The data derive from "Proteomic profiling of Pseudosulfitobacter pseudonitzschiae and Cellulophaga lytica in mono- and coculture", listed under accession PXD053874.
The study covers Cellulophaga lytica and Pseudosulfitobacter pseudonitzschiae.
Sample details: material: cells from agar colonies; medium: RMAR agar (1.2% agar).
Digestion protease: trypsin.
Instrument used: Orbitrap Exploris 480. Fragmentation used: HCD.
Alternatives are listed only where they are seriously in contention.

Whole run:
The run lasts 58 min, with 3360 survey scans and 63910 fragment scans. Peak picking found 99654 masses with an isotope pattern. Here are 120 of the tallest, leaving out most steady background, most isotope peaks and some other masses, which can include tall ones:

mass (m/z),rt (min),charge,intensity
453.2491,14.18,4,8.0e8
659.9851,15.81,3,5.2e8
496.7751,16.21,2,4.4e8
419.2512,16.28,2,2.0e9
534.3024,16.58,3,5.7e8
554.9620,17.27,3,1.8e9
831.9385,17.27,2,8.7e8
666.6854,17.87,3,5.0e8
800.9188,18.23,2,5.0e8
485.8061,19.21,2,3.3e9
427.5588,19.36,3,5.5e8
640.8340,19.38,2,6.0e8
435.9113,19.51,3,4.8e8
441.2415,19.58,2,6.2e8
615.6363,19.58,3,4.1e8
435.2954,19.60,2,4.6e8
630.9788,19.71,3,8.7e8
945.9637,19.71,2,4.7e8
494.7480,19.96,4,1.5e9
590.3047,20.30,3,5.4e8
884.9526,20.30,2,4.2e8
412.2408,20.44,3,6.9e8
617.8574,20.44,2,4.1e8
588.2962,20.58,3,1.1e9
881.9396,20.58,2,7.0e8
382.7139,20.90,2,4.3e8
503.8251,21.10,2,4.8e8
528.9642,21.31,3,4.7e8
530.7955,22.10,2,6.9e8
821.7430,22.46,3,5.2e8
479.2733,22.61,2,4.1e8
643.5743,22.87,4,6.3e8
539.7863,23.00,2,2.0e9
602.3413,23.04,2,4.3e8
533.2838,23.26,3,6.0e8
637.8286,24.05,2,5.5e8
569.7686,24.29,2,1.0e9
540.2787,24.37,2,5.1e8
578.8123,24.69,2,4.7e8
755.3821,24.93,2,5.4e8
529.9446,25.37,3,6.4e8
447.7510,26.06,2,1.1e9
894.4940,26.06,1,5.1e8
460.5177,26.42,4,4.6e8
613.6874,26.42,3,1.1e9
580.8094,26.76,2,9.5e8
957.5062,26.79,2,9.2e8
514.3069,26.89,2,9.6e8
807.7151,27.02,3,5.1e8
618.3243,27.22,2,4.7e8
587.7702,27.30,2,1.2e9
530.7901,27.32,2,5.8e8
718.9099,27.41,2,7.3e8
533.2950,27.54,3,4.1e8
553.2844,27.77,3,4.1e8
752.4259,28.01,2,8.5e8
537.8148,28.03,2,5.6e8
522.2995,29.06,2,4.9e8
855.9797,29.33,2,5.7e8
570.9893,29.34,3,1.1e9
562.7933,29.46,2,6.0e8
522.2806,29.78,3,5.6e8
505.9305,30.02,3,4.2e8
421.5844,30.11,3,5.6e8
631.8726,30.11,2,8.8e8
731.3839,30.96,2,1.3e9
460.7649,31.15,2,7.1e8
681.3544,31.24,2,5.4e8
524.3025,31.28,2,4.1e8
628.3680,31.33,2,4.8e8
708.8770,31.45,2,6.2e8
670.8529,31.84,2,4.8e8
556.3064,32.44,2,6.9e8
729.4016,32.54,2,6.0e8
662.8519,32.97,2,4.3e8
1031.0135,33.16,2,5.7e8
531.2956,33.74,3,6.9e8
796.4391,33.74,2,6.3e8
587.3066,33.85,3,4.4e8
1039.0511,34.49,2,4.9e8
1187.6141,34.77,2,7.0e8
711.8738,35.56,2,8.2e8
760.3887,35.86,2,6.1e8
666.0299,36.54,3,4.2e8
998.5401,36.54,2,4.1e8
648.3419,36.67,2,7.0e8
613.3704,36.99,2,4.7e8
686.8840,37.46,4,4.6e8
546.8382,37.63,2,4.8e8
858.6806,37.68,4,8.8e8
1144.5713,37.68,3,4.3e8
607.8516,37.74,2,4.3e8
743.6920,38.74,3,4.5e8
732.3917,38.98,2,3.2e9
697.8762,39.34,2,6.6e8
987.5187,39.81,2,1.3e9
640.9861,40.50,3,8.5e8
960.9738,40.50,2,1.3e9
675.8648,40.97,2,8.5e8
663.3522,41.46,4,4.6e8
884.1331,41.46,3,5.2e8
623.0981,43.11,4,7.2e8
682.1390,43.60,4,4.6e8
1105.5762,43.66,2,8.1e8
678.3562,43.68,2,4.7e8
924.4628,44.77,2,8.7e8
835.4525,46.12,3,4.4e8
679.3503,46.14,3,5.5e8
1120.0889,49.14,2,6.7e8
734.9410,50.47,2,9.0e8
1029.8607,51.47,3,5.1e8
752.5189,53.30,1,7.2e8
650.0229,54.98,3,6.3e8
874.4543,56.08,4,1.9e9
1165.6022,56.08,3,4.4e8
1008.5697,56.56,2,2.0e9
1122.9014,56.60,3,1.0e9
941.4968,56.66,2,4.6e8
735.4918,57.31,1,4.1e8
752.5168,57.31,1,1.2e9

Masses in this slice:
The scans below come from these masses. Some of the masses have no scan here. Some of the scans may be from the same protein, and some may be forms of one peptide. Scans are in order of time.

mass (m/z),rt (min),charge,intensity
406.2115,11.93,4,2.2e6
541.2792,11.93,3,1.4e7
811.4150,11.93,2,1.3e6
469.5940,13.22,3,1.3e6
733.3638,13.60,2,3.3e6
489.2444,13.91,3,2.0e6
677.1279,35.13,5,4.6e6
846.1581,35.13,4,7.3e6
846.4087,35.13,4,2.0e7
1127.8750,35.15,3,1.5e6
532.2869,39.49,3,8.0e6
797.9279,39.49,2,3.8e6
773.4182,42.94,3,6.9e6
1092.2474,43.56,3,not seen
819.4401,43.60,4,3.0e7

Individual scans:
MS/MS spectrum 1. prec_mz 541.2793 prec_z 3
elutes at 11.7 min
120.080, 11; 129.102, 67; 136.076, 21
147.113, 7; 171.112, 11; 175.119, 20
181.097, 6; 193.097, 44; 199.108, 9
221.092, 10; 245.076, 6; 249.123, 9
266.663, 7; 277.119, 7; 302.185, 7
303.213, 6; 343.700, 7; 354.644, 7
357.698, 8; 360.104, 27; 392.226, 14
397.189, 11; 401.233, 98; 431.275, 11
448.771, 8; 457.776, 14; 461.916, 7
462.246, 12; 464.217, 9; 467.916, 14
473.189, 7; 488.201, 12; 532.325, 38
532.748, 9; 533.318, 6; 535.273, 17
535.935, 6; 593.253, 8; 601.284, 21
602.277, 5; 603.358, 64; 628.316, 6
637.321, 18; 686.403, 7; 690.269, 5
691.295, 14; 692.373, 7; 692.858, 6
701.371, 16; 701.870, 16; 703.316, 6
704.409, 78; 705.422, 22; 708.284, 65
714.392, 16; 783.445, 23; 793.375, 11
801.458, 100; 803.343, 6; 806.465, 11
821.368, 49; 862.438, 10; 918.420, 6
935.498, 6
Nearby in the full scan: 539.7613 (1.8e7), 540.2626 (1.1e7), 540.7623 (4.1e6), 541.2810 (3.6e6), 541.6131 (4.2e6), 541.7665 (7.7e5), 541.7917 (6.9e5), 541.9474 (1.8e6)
Top candidate: GYKDEDLPTATQKR [0.99]
Matched peaks: y1 175.119, y2 303.213, y3 431.275, y4 532.325, y4^2 266.663, y5 603.358, y5^2 302.185, y6 704.409, y7 801.458, y7^2 401.233, y8^2 457.776, y11^2 637.321, y12^2 701.371, y12^3 467.916, b2 221.092, b4 464.217, b5 593.253, b6 708.284, b6^2 354.644, b7 821.368, b8 918.420, y6-H2O 686.403, y6-H2O^2 343.700, y7-H2O 783.445, y7-H2O^2 392.226, y8-H2O^2 448.771, y11-H2O^2 628.316, y12-H2O^2 692.373, y12-NH3^2 692.858, b6-H2O 690.269, a2 193.097, a7 793.375, parent-H2O^3 535.273, PT-CO internal 171.112, PT-H2O internal 181.097, PT internal 199.108, DE internal 245.076, DED internal 360.104, DEDL internal 473.189, KDED internal 488.201, imm Y 136.076, y12^2 isotope 701.870

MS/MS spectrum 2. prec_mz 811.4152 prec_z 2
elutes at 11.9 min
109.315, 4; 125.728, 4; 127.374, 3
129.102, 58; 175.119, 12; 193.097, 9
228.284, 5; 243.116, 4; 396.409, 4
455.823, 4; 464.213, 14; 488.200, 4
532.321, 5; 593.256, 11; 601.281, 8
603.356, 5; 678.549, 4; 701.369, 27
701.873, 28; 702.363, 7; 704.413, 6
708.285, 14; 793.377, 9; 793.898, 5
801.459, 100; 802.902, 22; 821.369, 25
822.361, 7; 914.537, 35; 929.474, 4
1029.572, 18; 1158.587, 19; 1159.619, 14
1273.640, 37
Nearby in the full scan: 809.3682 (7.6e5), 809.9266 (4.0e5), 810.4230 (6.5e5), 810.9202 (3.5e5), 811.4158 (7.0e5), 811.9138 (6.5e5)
The same neutral mass as scan 1, in a different charge state and at about the same time. The peaks in common include scan 1's b6, b7, y1, y4, y5, y6, y7 and y12^2.
Top candidate: GYKDEDLPTATQKR [0.99]
Matched peaks: y1 175.119, y4 532.321, y5 603.356, y6 704.413, y7 801.459, y8 914.537, y9 1029.572, y11 1273.640, y12^2 701.369, b4 464.213, b5 593.256, b6 708.285, b7 821.369, a2 193.097, a7 793.377, parent-NH3^2 802.902, KDED internal 488.200, y12^2 isotope 701.873

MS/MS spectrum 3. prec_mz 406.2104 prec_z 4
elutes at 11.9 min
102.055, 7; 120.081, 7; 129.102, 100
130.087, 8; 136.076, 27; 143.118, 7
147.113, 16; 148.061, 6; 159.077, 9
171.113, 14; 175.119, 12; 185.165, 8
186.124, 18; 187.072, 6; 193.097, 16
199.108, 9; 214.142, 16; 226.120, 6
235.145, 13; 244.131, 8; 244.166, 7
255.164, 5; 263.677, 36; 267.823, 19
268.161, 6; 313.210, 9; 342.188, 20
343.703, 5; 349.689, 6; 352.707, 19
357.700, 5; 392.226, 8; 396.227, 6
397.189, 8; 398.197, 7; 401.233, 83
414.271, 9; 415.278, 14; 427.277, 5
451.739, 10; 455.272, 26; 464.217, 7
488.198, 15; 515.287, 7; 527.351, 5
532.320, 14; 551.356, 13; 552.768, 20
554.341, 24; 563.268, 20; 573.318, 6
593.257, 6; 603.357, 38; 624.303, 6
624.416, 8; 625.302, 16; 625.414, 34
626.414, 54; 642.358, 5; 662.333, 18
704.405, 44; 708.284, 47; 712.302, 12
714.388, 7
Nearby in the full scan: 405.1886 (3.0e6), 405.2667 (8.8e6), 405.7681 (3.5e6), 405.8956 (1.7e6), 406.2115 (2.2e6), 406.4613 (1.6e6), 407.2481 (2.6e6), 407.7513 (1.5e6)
The same neutral mass as scan 2, at another charge and at about the same time. Shared peaks include scan 2's b4, b5, b6, y1, y4, y5 and y6.
Top candidate: GYKDEDLPTATQKR [0.99]
Matched peaks: y1 175.119, y4 532.320, y5 603.357, y6 704.405, y6^2 352.707, y7^2 401.233, y7^3 267.823, y9^2 515.287, b4 464.217, b5 593.257, b6 708.284, y6-H2O^2 343.703, y7-H2O^2 392.226, a2 193.097, KDED internal 488.198, imm E 102.055, imm Y 136.076

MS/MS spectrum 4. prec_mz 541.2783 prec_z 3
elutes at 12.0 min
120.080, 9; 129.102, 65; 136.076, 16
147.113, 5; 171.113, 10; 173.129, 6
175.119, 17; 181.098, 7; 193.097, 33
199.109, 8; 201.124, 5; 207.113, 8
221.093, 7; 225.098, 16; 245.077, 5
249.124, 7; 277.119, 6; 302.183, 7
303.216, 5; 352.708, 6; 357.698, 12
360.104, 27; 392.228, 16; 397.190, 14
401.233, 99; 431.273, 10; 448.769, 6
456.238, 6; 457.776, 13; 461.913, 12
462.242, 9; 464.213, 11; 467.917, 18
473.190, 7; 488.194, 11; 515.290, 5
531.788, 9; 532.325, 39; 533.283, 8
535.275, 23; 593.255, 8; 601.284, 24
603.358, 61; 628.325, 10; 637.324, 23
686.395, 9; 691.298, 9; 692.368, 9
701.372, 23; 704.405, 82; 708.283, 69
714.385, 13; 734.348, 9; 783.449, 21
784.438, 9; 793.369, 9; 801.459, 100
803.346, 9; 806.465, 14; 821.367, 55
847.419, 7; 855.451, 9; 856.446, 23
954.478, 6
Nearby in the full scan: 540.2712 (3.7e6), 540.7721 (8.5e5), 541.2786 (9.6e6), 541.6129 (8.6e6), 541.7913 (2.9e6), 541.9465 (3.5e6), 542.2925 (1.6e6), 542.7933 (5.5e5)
Same neutral mass as scan 3, in a different charge state and at about the same time. Recurring here: that scan's b6, y1, y4, y5, y6, y6^2, y7^2 and y9^2.
Top candidate: GYKDEDLPTATQKR [0.99]
Matched peaks: y1 175.119, y2 303.216, y3 431.273, y4 532.325, y5 603.358, y5^2 302.183, y6 704.405, y6^2 352.708, y7 801.459, y7^2 401.233, y8^2 457.776, y9^2 515.290, y11^2 637.324, y12^2 701.372, y12^3 467.917, b2 221.093, b4 464.213, b5 593.255, b6 708.283, b7 821.367, y6-H2O 686.395, y7-H2O 783.449, y7-NH3 784.438, y7-H2O^2 392.228, y8-H2O^2 448.769, y11-H2O^2 628.325, y12-H2O^2 692.368, a2 193.097, a7 793.369, parent-H2O^3 535.275, PT-CO internal 171.113, PT-H2O internal 181.098, PT internal 199.109, DE internal 245.077, DED internal 360.104, DEDL internal 473.190, imm Y 136.076

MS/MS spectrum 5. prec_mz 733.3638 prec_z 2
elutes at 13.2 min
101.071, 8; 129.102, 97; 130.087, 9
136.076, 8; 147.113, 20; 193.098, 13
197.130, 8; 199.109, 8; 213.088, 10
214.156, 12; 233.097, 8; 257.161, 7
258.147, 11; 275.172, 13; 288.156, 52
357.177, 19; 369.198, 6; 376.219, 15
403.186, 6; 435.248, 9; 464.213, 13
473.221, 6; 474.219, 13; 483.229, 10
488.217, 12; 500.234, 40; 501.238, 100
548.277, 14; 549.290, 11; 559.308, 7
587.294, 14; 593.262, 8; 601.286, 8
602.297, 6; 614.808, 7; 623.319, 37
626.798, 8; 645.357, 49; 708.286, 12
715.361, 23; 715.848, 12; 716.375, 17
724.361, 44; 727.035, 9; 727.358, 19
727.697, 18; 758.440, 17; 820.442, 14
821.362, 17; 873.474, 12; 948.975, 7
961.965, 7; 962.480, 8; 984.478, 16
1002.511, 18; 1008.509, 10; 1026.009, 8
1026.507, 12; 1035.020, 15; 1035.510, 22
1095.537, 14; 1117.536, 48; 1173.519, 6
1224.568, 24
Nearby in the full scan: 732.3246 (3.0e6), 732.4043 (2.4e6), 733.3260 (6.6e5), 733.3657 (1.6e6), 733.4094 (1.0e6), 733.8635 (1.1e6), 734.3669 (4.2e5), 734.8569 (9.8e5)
Against scan 3, the neutral mass is about 156.10 Da lighter. Shared peaks include that scan's b4, b5 and b6. Shifted by that mass: scan 3's y4 to 376.219 (y3 here).
Top candidate: GYKDEDLPTATQK [0.99]
Matched peaks: y1 147.113, y2 275.172, y3 376.219, y6 645.357, y7 758.440, y8 873.474, y9 1002.511, y10 1117.536, y11^2 623.319, b4 464.213, b5 593.262, b6 708.286, b7 821.362, y1-H2O 129.102, y1-NH3 130.087, y2-H2O 257.161, y2-NH3 258.147, y11-NH3^2 614.808, b9-H2O^2 501.238, a2 193.098, parent-H2O^2 724.361, PT internal 199.109, imm Q 101.071, imm Y 136.076

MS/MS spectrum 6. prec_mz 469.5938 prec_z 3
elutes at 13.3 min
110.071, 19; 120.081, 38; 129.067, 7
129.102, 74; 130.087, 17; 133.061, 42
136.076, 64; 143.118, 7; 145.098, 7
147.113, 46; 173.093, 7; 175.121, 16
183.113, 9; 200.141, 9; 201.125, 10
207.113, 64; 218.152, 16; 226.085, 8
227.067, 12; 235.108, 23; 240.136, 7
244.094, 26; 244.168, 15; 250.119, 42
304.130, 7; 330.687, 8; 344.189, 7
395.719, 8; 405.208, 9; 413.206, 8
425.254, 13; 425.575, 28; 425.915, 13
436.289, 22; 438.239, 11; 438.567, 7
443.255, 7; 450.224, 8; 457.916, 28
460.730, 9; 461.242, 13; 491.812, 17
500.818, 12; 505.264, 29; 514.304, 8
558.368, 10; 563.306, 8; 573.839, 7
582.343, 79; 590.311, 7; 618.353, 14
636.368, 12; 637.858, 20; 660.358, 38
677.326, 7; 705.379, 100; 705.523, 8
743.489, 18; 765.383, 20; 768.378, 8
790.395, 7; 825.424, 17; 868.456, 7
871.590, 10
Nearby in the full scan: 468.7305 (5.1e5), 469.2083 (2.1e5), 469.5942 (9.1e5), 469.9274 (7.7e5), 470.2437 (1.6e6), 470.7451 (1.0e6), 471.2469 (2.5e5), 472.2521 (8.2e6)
Top candidate: DQYEKGKNLLAK [0.99]
Matched peaks: y1 147.113, y2 218.152, y5 558.368, y7 743.489, y8 871.590, y8^2 436.289, y9^2 500.818, y10^2 582.343, b2 244.094, y1-H2O 129.102, y1-NH3 130.087, y2-H2O 200.141, y2-NH3 201.125, y9-H2O^2 491.812, y10-NH3^2 573.839, y11-NH3^2 637.858, b2-H2O 226.085, b2-NH3 227.067, imm Y 136.076

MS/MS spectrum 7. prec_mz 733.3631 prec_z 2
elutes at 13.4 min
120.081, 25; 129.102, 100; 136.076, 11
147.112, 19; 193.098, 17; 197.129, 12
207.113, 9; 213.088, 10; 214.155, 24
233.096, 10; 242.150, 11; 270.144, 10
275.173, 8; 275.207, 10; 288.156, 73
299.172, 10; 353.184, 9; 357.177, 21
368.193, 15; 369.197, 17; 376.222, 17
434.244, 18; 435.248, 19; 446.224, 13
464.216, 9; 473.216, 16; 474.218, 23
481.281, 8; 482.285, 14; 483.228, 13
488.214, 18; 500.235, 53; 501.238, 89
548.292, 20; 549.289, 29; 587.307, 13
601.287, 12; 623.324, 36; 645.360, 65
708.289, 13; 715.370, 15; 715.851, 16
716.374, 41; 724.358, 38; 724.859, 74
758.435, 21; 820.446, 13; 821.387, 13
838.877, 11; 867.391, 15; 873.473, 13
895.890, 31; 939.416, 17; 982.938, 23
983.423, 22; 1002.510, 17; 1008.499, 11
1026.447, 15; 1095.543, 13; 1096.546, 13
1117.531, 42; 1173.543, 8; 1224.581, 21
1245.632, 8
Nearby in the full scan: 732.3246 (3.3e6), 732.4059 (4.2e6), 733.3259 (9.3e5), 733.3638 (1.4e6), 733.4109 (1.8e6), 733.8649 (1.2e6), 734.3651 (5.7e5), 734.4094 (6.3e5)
Same precursor as scan 5 and at about the same time. Shared peaks include scan 5's y2, y3, y6, y7, y8, y9, y10 and y11^2.
Top candidate: GYKDEDLPTATQK [0.99]
Matched peaks: y1 147.112, y2 275.173, y3 376.222, y6 645.360, y7 758.435, y8 873.473, y9 1002.510, y10 1117.531, y11 1245.632, y11^2 623.324, b4 464.216, b6 708.289, y1-H2O 129.102, b9-H2O^2 501.238, b11-H2O 1173.543, a2 193.098, parent-H2O^2 724.358, parent-NH3^2 724.859, PTA internal 270.144, imm Y 136.076

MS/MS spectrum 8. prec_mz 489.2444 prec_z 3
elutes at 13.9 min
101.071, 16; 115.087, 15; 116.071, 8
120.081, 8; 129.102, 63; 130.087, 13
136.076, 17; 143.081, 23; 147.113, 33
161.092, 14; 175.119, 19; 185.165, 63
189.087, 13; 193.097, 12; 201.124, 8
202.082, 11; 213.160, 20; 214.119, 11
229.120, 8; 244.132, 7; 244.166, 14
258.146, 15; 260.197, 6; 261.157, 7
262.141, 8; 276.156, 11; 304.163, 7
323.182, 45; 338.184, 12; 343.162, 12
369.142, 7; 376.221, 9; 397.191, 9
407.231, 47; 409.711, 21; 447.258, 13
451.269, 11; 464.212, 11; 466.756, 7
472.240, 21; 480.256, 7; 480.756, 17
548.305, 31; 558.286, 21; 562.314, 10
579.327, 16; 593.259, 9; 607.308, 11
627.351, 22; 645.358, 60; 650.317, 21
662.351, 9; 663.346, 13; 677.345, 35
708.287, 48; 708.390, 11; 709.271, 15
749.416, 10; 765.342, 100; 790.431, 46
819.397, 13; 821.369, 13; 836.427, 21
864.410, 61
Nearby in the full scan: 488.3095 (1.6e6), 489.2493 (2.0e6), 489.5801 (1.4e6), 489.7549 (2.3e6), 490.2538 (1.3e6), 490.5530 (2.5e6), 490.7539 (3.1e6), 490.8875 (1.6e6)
The same neutral mass as scan 7, at another charge and at about the same time. Shared peaks include scan 7's b4, b6, y1, y3 and y6.
Top candidate: GYKDEDLPTATQK [0.99]
Matched peaks: y1 147.113, y3 376.221, y4 447.258, y5 548.305, y6 645.358, y6^2 323.182, b4 464.212, b5 593.259, b6 708.287, b7 821.369, y1-H2O 129.102, y1-NH3 130.087, y2-NH3 258.146, y6-H2O 627.351, a2 193.097, imm Q 101.071, imm Y 136.076

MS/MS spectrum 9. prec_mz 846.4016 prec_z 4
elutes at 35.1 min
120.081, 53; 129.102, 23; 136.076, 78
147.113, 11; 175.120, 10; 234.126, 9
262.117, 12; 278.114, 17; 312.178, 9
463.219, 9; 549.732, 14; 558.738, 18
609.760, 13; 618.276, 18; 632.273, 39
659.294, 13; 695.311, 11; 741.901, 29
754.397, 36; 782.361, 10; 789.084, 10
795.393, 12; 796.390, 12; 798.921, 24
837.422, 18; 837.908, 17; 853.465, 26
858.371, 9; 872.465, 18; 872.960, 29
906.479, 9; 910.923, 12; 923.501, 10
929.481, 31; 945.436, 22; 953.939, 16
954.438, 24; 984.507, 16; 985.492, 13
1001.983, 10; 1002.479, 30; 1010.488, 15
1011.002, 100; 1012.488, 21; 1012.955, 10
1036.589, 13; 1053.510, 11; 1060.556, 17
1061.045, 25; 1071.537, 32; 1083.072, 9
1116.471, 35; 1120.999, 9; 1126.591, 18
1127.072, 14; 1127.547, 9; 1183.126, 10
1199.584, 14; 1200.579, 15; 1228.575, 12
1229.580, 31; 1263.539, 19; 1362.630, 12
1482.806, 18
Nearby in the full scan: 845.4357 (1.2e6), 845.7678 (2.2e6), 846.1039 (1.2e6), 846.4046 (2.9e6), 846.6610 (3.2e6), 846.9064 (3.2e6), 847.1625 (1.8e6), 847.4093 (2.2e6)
Top candidate: VGYKEIGMDHFALENDSLYQ[+0.9840]SMVTNNLHR [0.50]; or VGYKEIGMDHFALEN[+0.9840]DSLYQSMVTNNLHR [0.30]
Matched peaks, taking the likeliest candidate: y1 175.120, y2 312.178, y6 754.397, y7 853.465, y8 984.507, y9 1071.537, y10 1200.579, y18^2 1053.510, b17^2 953.939, b18^2 1010.488, a2 129.102, imm F 120.081, imm Y 136.076, b17^2 isotope 954.438

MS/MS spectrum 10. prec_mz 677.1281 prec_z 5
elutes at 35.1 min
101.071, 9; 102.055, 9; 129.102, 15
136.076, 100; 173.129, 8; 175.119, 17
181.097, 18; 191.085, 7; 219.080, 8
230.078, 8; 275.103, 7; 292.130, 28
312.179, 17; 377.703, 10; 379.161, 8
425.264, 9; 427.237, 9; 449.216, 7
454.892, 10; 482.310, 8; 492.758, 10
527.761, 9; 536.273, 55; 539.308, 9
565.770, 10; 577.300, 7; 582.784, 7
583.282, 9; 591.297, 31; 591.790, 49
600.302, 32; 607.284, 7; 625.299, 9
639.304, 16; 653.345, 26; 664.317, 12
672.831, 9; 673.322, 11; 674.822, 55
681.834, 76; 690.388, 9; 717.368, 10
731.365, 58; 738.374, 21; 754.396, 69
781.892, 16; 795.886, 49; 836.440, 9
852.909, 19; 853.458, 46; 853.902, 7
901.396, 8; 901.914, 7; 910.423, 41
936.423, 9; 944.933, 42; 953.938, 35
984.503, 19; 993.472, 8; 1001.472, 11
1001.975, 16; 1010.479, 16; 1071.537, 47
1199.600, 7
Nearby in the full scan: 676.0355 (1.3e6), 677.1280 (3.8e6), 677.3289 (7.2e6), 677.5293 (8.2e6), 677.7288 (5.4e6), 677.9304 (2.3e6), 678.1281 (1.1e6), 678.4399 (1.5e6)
Top candidate: VGYKEIGMDHFALENDSLYQSMVTNNLHR [0.99]
Matched peaks: y1 175.119, y2 312.179, y3 425.264, y4 539.308, y5 653.345, y6 754.396, y6^2 377.703, y7 853.458, y7^2 427.237, y8 984.503, y8^2 492.758, y9 1071.537, y9^2 536.273, y10 1199.600, y10^2 600.302, y11^2 681.834, y11^3 454.892, y12^2 738.374, y13^2 781.892, b5 577.300, b6 690.388, b9 993.472, b10^2 565.770, b11^2 639.304, b12^2 674.822, b13^2 731.365, b14^2 795.886, b15^2 852.909, b16^2 910.423, b16^3 607.284, b17^2 953.938, b18^2 1010.479, y7-NH3 836.440, y9-NH3^2 527.761, y10-H2O^2 591.297, y10-NH3^2 591.790, y11-H2O^2 672.831, y11-NH3^2 673.322, b16-NH3^2 901.914, b17-H2O^2 944.933, b18-H2O^2 1001.472, b18-NH3^2 1001.975, a2 129.102, SM-CO internal 191.085, SM internal 219.080, ND internal 230.078, YQ internal 292.130, YQS internal 379.161, imm Q 101.071, imm E 102.055, imm Y 136.076

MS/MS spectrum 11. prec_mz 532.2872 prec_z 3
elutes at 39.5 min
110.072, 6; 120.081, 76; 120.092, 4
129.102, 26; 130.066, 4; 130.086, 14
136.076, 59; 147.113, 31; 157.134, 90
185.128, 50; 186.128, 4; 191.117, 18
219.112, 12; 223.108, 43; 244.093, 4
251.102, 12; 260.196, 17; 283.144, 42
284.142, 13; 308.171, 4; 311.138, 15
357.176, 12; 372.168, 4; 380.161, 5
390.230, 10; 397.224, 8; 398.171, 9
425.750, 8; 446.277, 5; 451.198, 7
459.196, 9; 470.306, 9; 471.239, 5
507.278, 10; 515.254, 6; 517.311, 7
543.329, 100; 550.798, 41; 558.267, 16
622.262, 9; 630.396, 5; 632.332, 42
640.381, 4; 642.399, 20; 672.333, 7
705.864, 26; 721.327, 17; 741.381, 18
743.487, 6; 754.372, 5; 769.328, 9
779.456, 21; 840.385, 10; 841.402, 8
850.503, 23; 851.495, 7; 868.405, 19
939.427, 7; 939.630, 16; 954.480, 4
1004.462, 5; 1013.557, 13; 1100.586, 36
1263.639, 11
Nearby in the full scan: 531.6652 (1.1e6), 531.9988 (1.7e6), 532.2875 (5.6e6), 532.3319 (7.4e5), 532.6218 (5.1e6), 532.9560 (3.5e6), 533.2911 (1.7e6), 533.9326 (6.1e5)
Top candidate: LAFYSYAHVPWLK [0.99]
Matched peaks: y1 147.113, y2 260.196, y3 446.277, y4 543.329, y5 642.399, y6 779.456, y6^2 390.230, y7^2 425.750, y8 1013.557, y8^2 507.278, y9 1100.586, y9^2 550.798, y10 1263.639, y10^2 632.332, y11^2 705.864, y12^2 741.381, b2 185.128, y1-H2O 129.102, y1-NH3 130.086, a2 157.134, AF-CO internal 191.117, AF internal 219.112, YS-CO internal 223.108, YS internal 251.102, FY-CO internal 283.144, PW internal 284.142, AHV internal 308.171, FY internal 311.138, YAH internal 372.168, FYS-H2O internal 380.161, PWL internal 397.224, FYS internal 398.171, SYAH internal 459.196, imm H 110.072, imm F 120.081, imm Y 136.076

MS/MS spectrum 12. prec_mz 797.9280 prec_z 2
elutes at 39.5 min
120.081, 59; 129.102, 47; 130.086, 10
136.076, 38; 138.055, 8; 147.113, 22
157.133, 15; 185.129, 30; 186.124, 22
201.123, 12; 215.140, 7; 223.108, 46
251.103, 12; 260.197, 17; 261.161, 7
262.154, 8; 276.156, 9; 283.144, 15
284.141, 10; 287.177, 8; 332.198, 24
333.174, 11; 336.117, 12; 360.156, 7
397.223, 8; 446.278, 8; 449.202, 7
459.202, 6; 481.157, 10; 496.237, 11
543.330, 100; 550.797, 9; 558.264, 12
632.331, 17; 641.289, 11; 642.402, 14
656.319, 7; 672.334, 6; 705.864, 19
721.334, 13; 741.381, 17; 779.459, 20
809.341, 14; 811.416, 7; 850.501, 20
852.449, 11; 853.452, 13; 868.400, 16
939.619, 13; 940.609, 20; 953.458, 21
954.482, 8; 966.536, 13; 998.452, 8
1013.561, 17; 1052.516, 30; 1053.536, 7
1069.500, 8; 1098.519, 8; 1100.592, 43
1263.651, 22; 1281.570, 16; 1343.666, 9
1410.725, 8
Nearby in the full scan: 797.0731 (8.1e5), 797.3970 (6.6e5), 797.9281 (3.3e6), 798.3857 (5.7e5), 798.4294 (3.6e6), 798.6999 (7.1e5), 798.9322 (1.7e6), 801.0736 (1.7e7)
The same neutral mass as scan 11, in a different charge state and at about the same time. The peaks in common include scan 11's y6, y8, y9, y9^2, y10, y10^2, y11^2 and y12^2.
Top candidate: LAFYSYAHVPWLK [0.99]
Matched peaks: y1 147.113, y2 260.197, y3 446.278, y4 543.330, y5 642.402, y6 779.459, y7 850.501, y8 1013.561, y9 1100.592, y9^2 550.797, y10 1263.651, y10^2 632.331, y11 1410.725, y11^2 705.864, y12^2 741.381, b2 185.129, b3 332.198, b8 953.458, b9 1052.516, y1-H2O 129.102, y1-NH3 130.086, a2 157.133, YS-CO internal 223.108, YS internal 251.103, PW internal 284.141, PWL internal 397.223, SYAH internal 459.202, imm F 120.081, imm Y 136.076

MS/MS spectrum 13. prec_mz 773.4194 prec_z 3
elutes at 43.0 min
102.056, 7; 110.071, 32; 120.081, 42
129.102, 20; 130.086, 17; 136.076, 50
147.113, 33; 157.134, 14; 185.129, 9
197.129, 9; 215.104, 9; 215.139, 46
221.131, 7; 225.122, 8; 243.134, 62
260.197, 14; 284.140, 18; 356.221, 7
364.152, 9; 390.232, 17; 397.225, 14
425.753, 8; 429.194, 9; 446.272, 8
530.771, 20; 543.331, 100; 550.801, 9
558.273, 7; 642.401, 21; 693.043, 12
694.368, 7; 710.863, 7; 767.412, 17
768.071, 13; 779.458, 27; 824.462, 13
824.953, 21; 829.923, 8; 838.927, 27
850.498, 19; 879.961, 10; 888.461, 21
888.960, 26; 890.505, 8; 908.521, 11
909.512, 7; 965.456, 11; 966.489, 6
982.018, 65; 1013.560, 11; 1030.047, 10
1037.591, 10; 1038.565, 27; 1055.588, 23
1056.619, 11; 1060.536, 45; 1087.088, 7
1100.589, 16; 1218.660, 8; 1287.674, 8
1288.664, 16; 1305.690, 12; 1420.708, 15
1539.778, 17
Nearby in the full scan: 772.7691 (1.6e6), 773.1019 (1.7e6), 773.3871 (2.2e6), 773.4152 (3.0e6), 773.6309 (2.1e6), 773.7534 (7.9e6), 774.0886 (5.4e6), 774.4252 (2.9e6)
Compared with scan 12, the neutral mass is about 723.39 Da heavier. Shared peaks include that scan's y3, y4, y5, y6, y7, y8, y9 and y9^2. Moved by the same mass: that scan's b2 to 908.521 (b8 here), b3 to 1055.588 (b9 here).
Top candidate: ELLPDRLAFYSYAHVPWLK [0.99]
Matched peaks: y1 147.113, y2 260.197, y3 446.272, y4 543.331, y5 642.401, y6 779.458, y6^2 390.232, y7 850.498, y7^2 425.753, y8 1013.560, y9 1100.589, y9^2 550.801, y16^2 982.018, y17^2 1038.565, b2 243.134, b3 356.221, b8 908.521, b9 1055.588, b10 1218.660, b11 1305.690, b13 1539.778, b14^2 838.927, b15^2 888.461, y1-H2O 129.102, y1-NH3 130.086, y17-NH3^2 1030.047, b2-H2O 225.122, b8-H2O 890.505, b9-H2O 1037.591, b11-H2O 1287.674, b11-NH3 1288.664, b14-H2O^2 829.923, a1 102.056, a2 215.139, parent-H2O^3 767.412, LA-CO internal 157.134, LA internal 185.129, VP internal 197.129, PW internal 284.140, PWL internal 397.225, imm H 110.071, imm F 120.081, imm Y 136.076, b15^2 isotope 888.960

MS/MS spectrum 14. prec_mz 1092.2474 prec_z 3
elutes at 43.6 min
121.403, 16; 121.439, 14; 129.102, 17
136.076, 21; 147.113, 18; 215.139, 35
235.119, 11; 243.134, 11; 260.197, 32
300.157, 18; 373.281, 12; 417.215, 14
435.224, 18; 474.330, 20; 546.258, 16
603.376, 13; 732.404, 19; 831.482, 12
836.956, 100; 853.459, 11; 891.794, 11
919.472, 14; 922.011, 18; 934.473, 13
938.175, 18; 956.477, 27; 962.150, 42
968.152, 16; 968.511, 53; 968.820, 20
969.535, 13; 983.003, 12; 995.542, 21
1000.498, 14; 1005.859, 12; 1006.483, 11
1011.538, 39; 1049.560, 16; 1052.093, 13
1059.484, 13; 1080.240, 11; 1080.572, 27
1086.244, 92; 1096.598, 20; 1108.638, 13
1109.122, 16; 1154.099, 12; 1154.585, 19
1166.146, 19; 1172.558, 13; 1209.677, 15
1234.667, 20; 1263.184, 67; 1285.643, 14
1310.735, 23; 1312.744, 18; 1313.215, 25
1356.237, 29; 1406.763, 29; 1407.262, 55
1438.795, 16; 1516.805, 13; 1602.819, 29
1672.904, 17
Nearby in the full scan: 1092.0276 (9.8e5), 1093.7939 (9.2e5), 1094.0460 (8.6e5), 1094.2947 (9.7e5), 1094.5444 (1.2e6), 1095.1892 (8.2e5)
Top candidate: EIGYTSVGHDIIFGLPHQTLQHVEETILK [0.99]
Matched peaks: y1 147.113, y2 260.197, y3 373.281, y4 474.330, y5 603.376, y6 732.404, y7 831.482, y9 1096.598, y10 1209.677, y11 1310.735, y12 1438.795, y14 1672.904, y14^2 836.956, y16^2 922.011, y17^2 995.542, y18^2 1052.093, y19^2 1108.638, y20^2 1166.146, y21^2 1234.667, y22^2 1263.184, y24^2 1356.237, y25^2 1406.763, y27^2 1516.805, y27^3 1011.538, b2 243.134, b3 300.157, b10 1059.484, b11 1172.558, b12 1285.643, b15 1602.819, b18^2 983.003, b21^2 1154.099, y1-H2O 129.102, b5-H2O 546.258, a2 215.139, parent-H2O^3 1086.244, PH internal 235.119, IGYT internal 435.224, imm Y 136.076, y25^2 isotope 1407.262

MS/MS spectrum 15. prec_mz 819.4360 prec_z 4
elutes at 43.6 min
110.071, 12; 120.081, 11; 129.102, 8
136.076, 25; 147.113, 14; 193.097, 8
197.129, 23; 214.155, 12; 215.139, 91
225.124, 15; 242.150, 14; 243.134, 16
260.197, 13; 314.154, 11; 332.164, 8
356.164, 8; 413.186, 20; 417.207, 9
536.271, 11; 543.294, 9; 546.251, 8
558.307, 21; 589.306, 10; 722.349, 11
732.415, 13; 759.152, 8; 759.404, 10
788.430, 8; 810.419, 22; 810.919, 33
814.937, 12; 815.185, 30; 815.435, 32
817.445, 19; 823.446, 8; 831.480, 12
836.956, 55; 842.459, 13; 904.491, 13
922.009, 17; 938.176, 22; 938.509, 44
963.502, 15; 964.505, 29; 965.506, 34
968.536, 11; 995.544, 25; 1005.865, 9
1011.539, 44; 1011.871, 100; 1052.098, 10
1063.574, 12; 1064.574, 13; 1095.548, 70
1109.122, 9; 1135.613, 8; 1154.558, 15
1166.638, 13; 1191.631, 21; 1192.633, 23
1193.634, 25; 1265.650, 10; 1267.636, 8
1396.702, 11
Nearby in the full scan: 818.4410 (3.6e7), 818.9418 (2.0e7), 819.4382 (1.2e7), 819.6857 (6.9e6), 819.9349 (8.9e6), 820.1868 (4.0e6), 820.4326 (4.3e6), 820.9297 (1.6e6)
The same neutral mass as scan 14, in a different charge state and at about the same time. Shared peaks include scan 14's y2, y6, y7, y14^2, y16^2, y17^2, y18^2 and y27^3.
Top candidate: EIGYTSVGHDIIFGLPHQTLQHVEETILK [0.99]
Matched peaks: y1 147.113, y2 260.197, y6 732.415, y7 831.480, y8 968.536, y13^2 788.430, y14^2 836.956, y14^3 558.307, y16^2 922.009, y17^2 995.544, y18^2 1052.098, y21^3 823.446, y22^3 842.459, y24^3 904.491, y25^3 938.176, y27^3 1011.539, b2 243.134, y1-H2O 129.102, b2-H2O 225.124, b5-H2O 546.251, b11-H2O 1154.558, b12-H2O 1267.636, a2 215.139, parent-H2O^4 814.937, parent-NH3^4 815.185, imm H 110.071, imm F 120.081, imm Y 136.076, parent-NH3^4 isotope 815.435, y25^3 isotope 938.509, y27^3 isotope 1011.871
Likely also present: QLMGLPYLWGGTSSK (2+), giving b2 242.150, y6 536.271, b5 543.294, y7 722.349, y10 1095.548, y12 1265.650, y13 1396.702

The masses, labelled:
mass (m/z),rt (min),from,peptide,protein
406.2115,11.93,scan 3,GYKDEDLPTATQKR,Coproporphyrinogen-III oxidase (F0RFQ7)
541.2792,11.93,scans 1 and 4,GYKDEDLPTATQKR,Coproporphyrinogen-III oxidase (F0RFQ7)
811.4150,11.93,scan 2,GYKDEDLPTATQKR,Coproporphyrinogen-III oxidase (F0RFQ7)
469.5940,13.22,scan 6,DQYEKGKNLLAK,Coproporphyrinogen-III oxidase (F0RFQ7)
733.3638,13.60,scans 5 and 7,GYKDEDLPTATQK,Coproporphyrinogen-III oxidase (F0RFQ7)
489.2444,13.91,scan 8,GYKDEDLPTATQK,Coproporphyrinogen-III oxidase (F0RFQ7)
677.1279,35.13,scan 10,VGYKEIGMDHFALENDSLYQSMVTNNLHR,Coproporphyrinogen-III oxidase (F0RFQ7)
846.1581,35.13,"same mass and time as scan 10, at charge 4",VGYKEIGMDHFALENDSLYQSMVTNNLHR,Coproporphyrinogen-III oxidase (F0RFQ7)
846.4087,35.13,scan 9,VGYKEIGMDHFALENDSLYQ[+0.9840]SMVTNNLHR (only a guess),"Coproporphyrinogen-III oxidase (F0RFQ7), if the peptide is right"
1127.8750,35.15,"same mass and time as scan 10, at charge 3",VGYKEIGMDHFALENDSLYQSMVTNNLHR,Coproporphyrinogen-III oxidase (F0RFQ7)
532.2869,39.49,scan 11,LAFYSYAHVPWLK,Coproporphyrinogen-III oxidase (F0RFQ7)
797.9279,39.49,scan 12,LAFYSYAHVPWLK,Coproporphyrinogen-III oxidase (F0RFQ7)
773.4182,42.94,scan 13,ELLPDRLAFYSYAHVPWLK,Coproporphyrinogen-III oxidase (F0RFQ7)
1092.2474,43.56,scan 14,EIGYTSVGHDIIFGLPHQTLQHVEETILK,Coproporphyrinogen-III oxidase (F0RFQ7)
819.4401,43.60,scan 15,EIGYTSVGHDIIFGLPHQTLQHVEETILK,Coproporphyrinogen-III oxidase (F0RFQ7)

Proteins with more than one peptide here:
- Scans 1, 2, 3, 4, 5, 6, 7, 8, 10, 11, 12, 13, 14 and 15: 7 peptides of Coproporphyrinogen-III oxidase (Celly_2211, F0RFQ7). These scans cover residues 199-227, 230-248 and 254-308 of its 453 residues. Scan 9 may belong here too.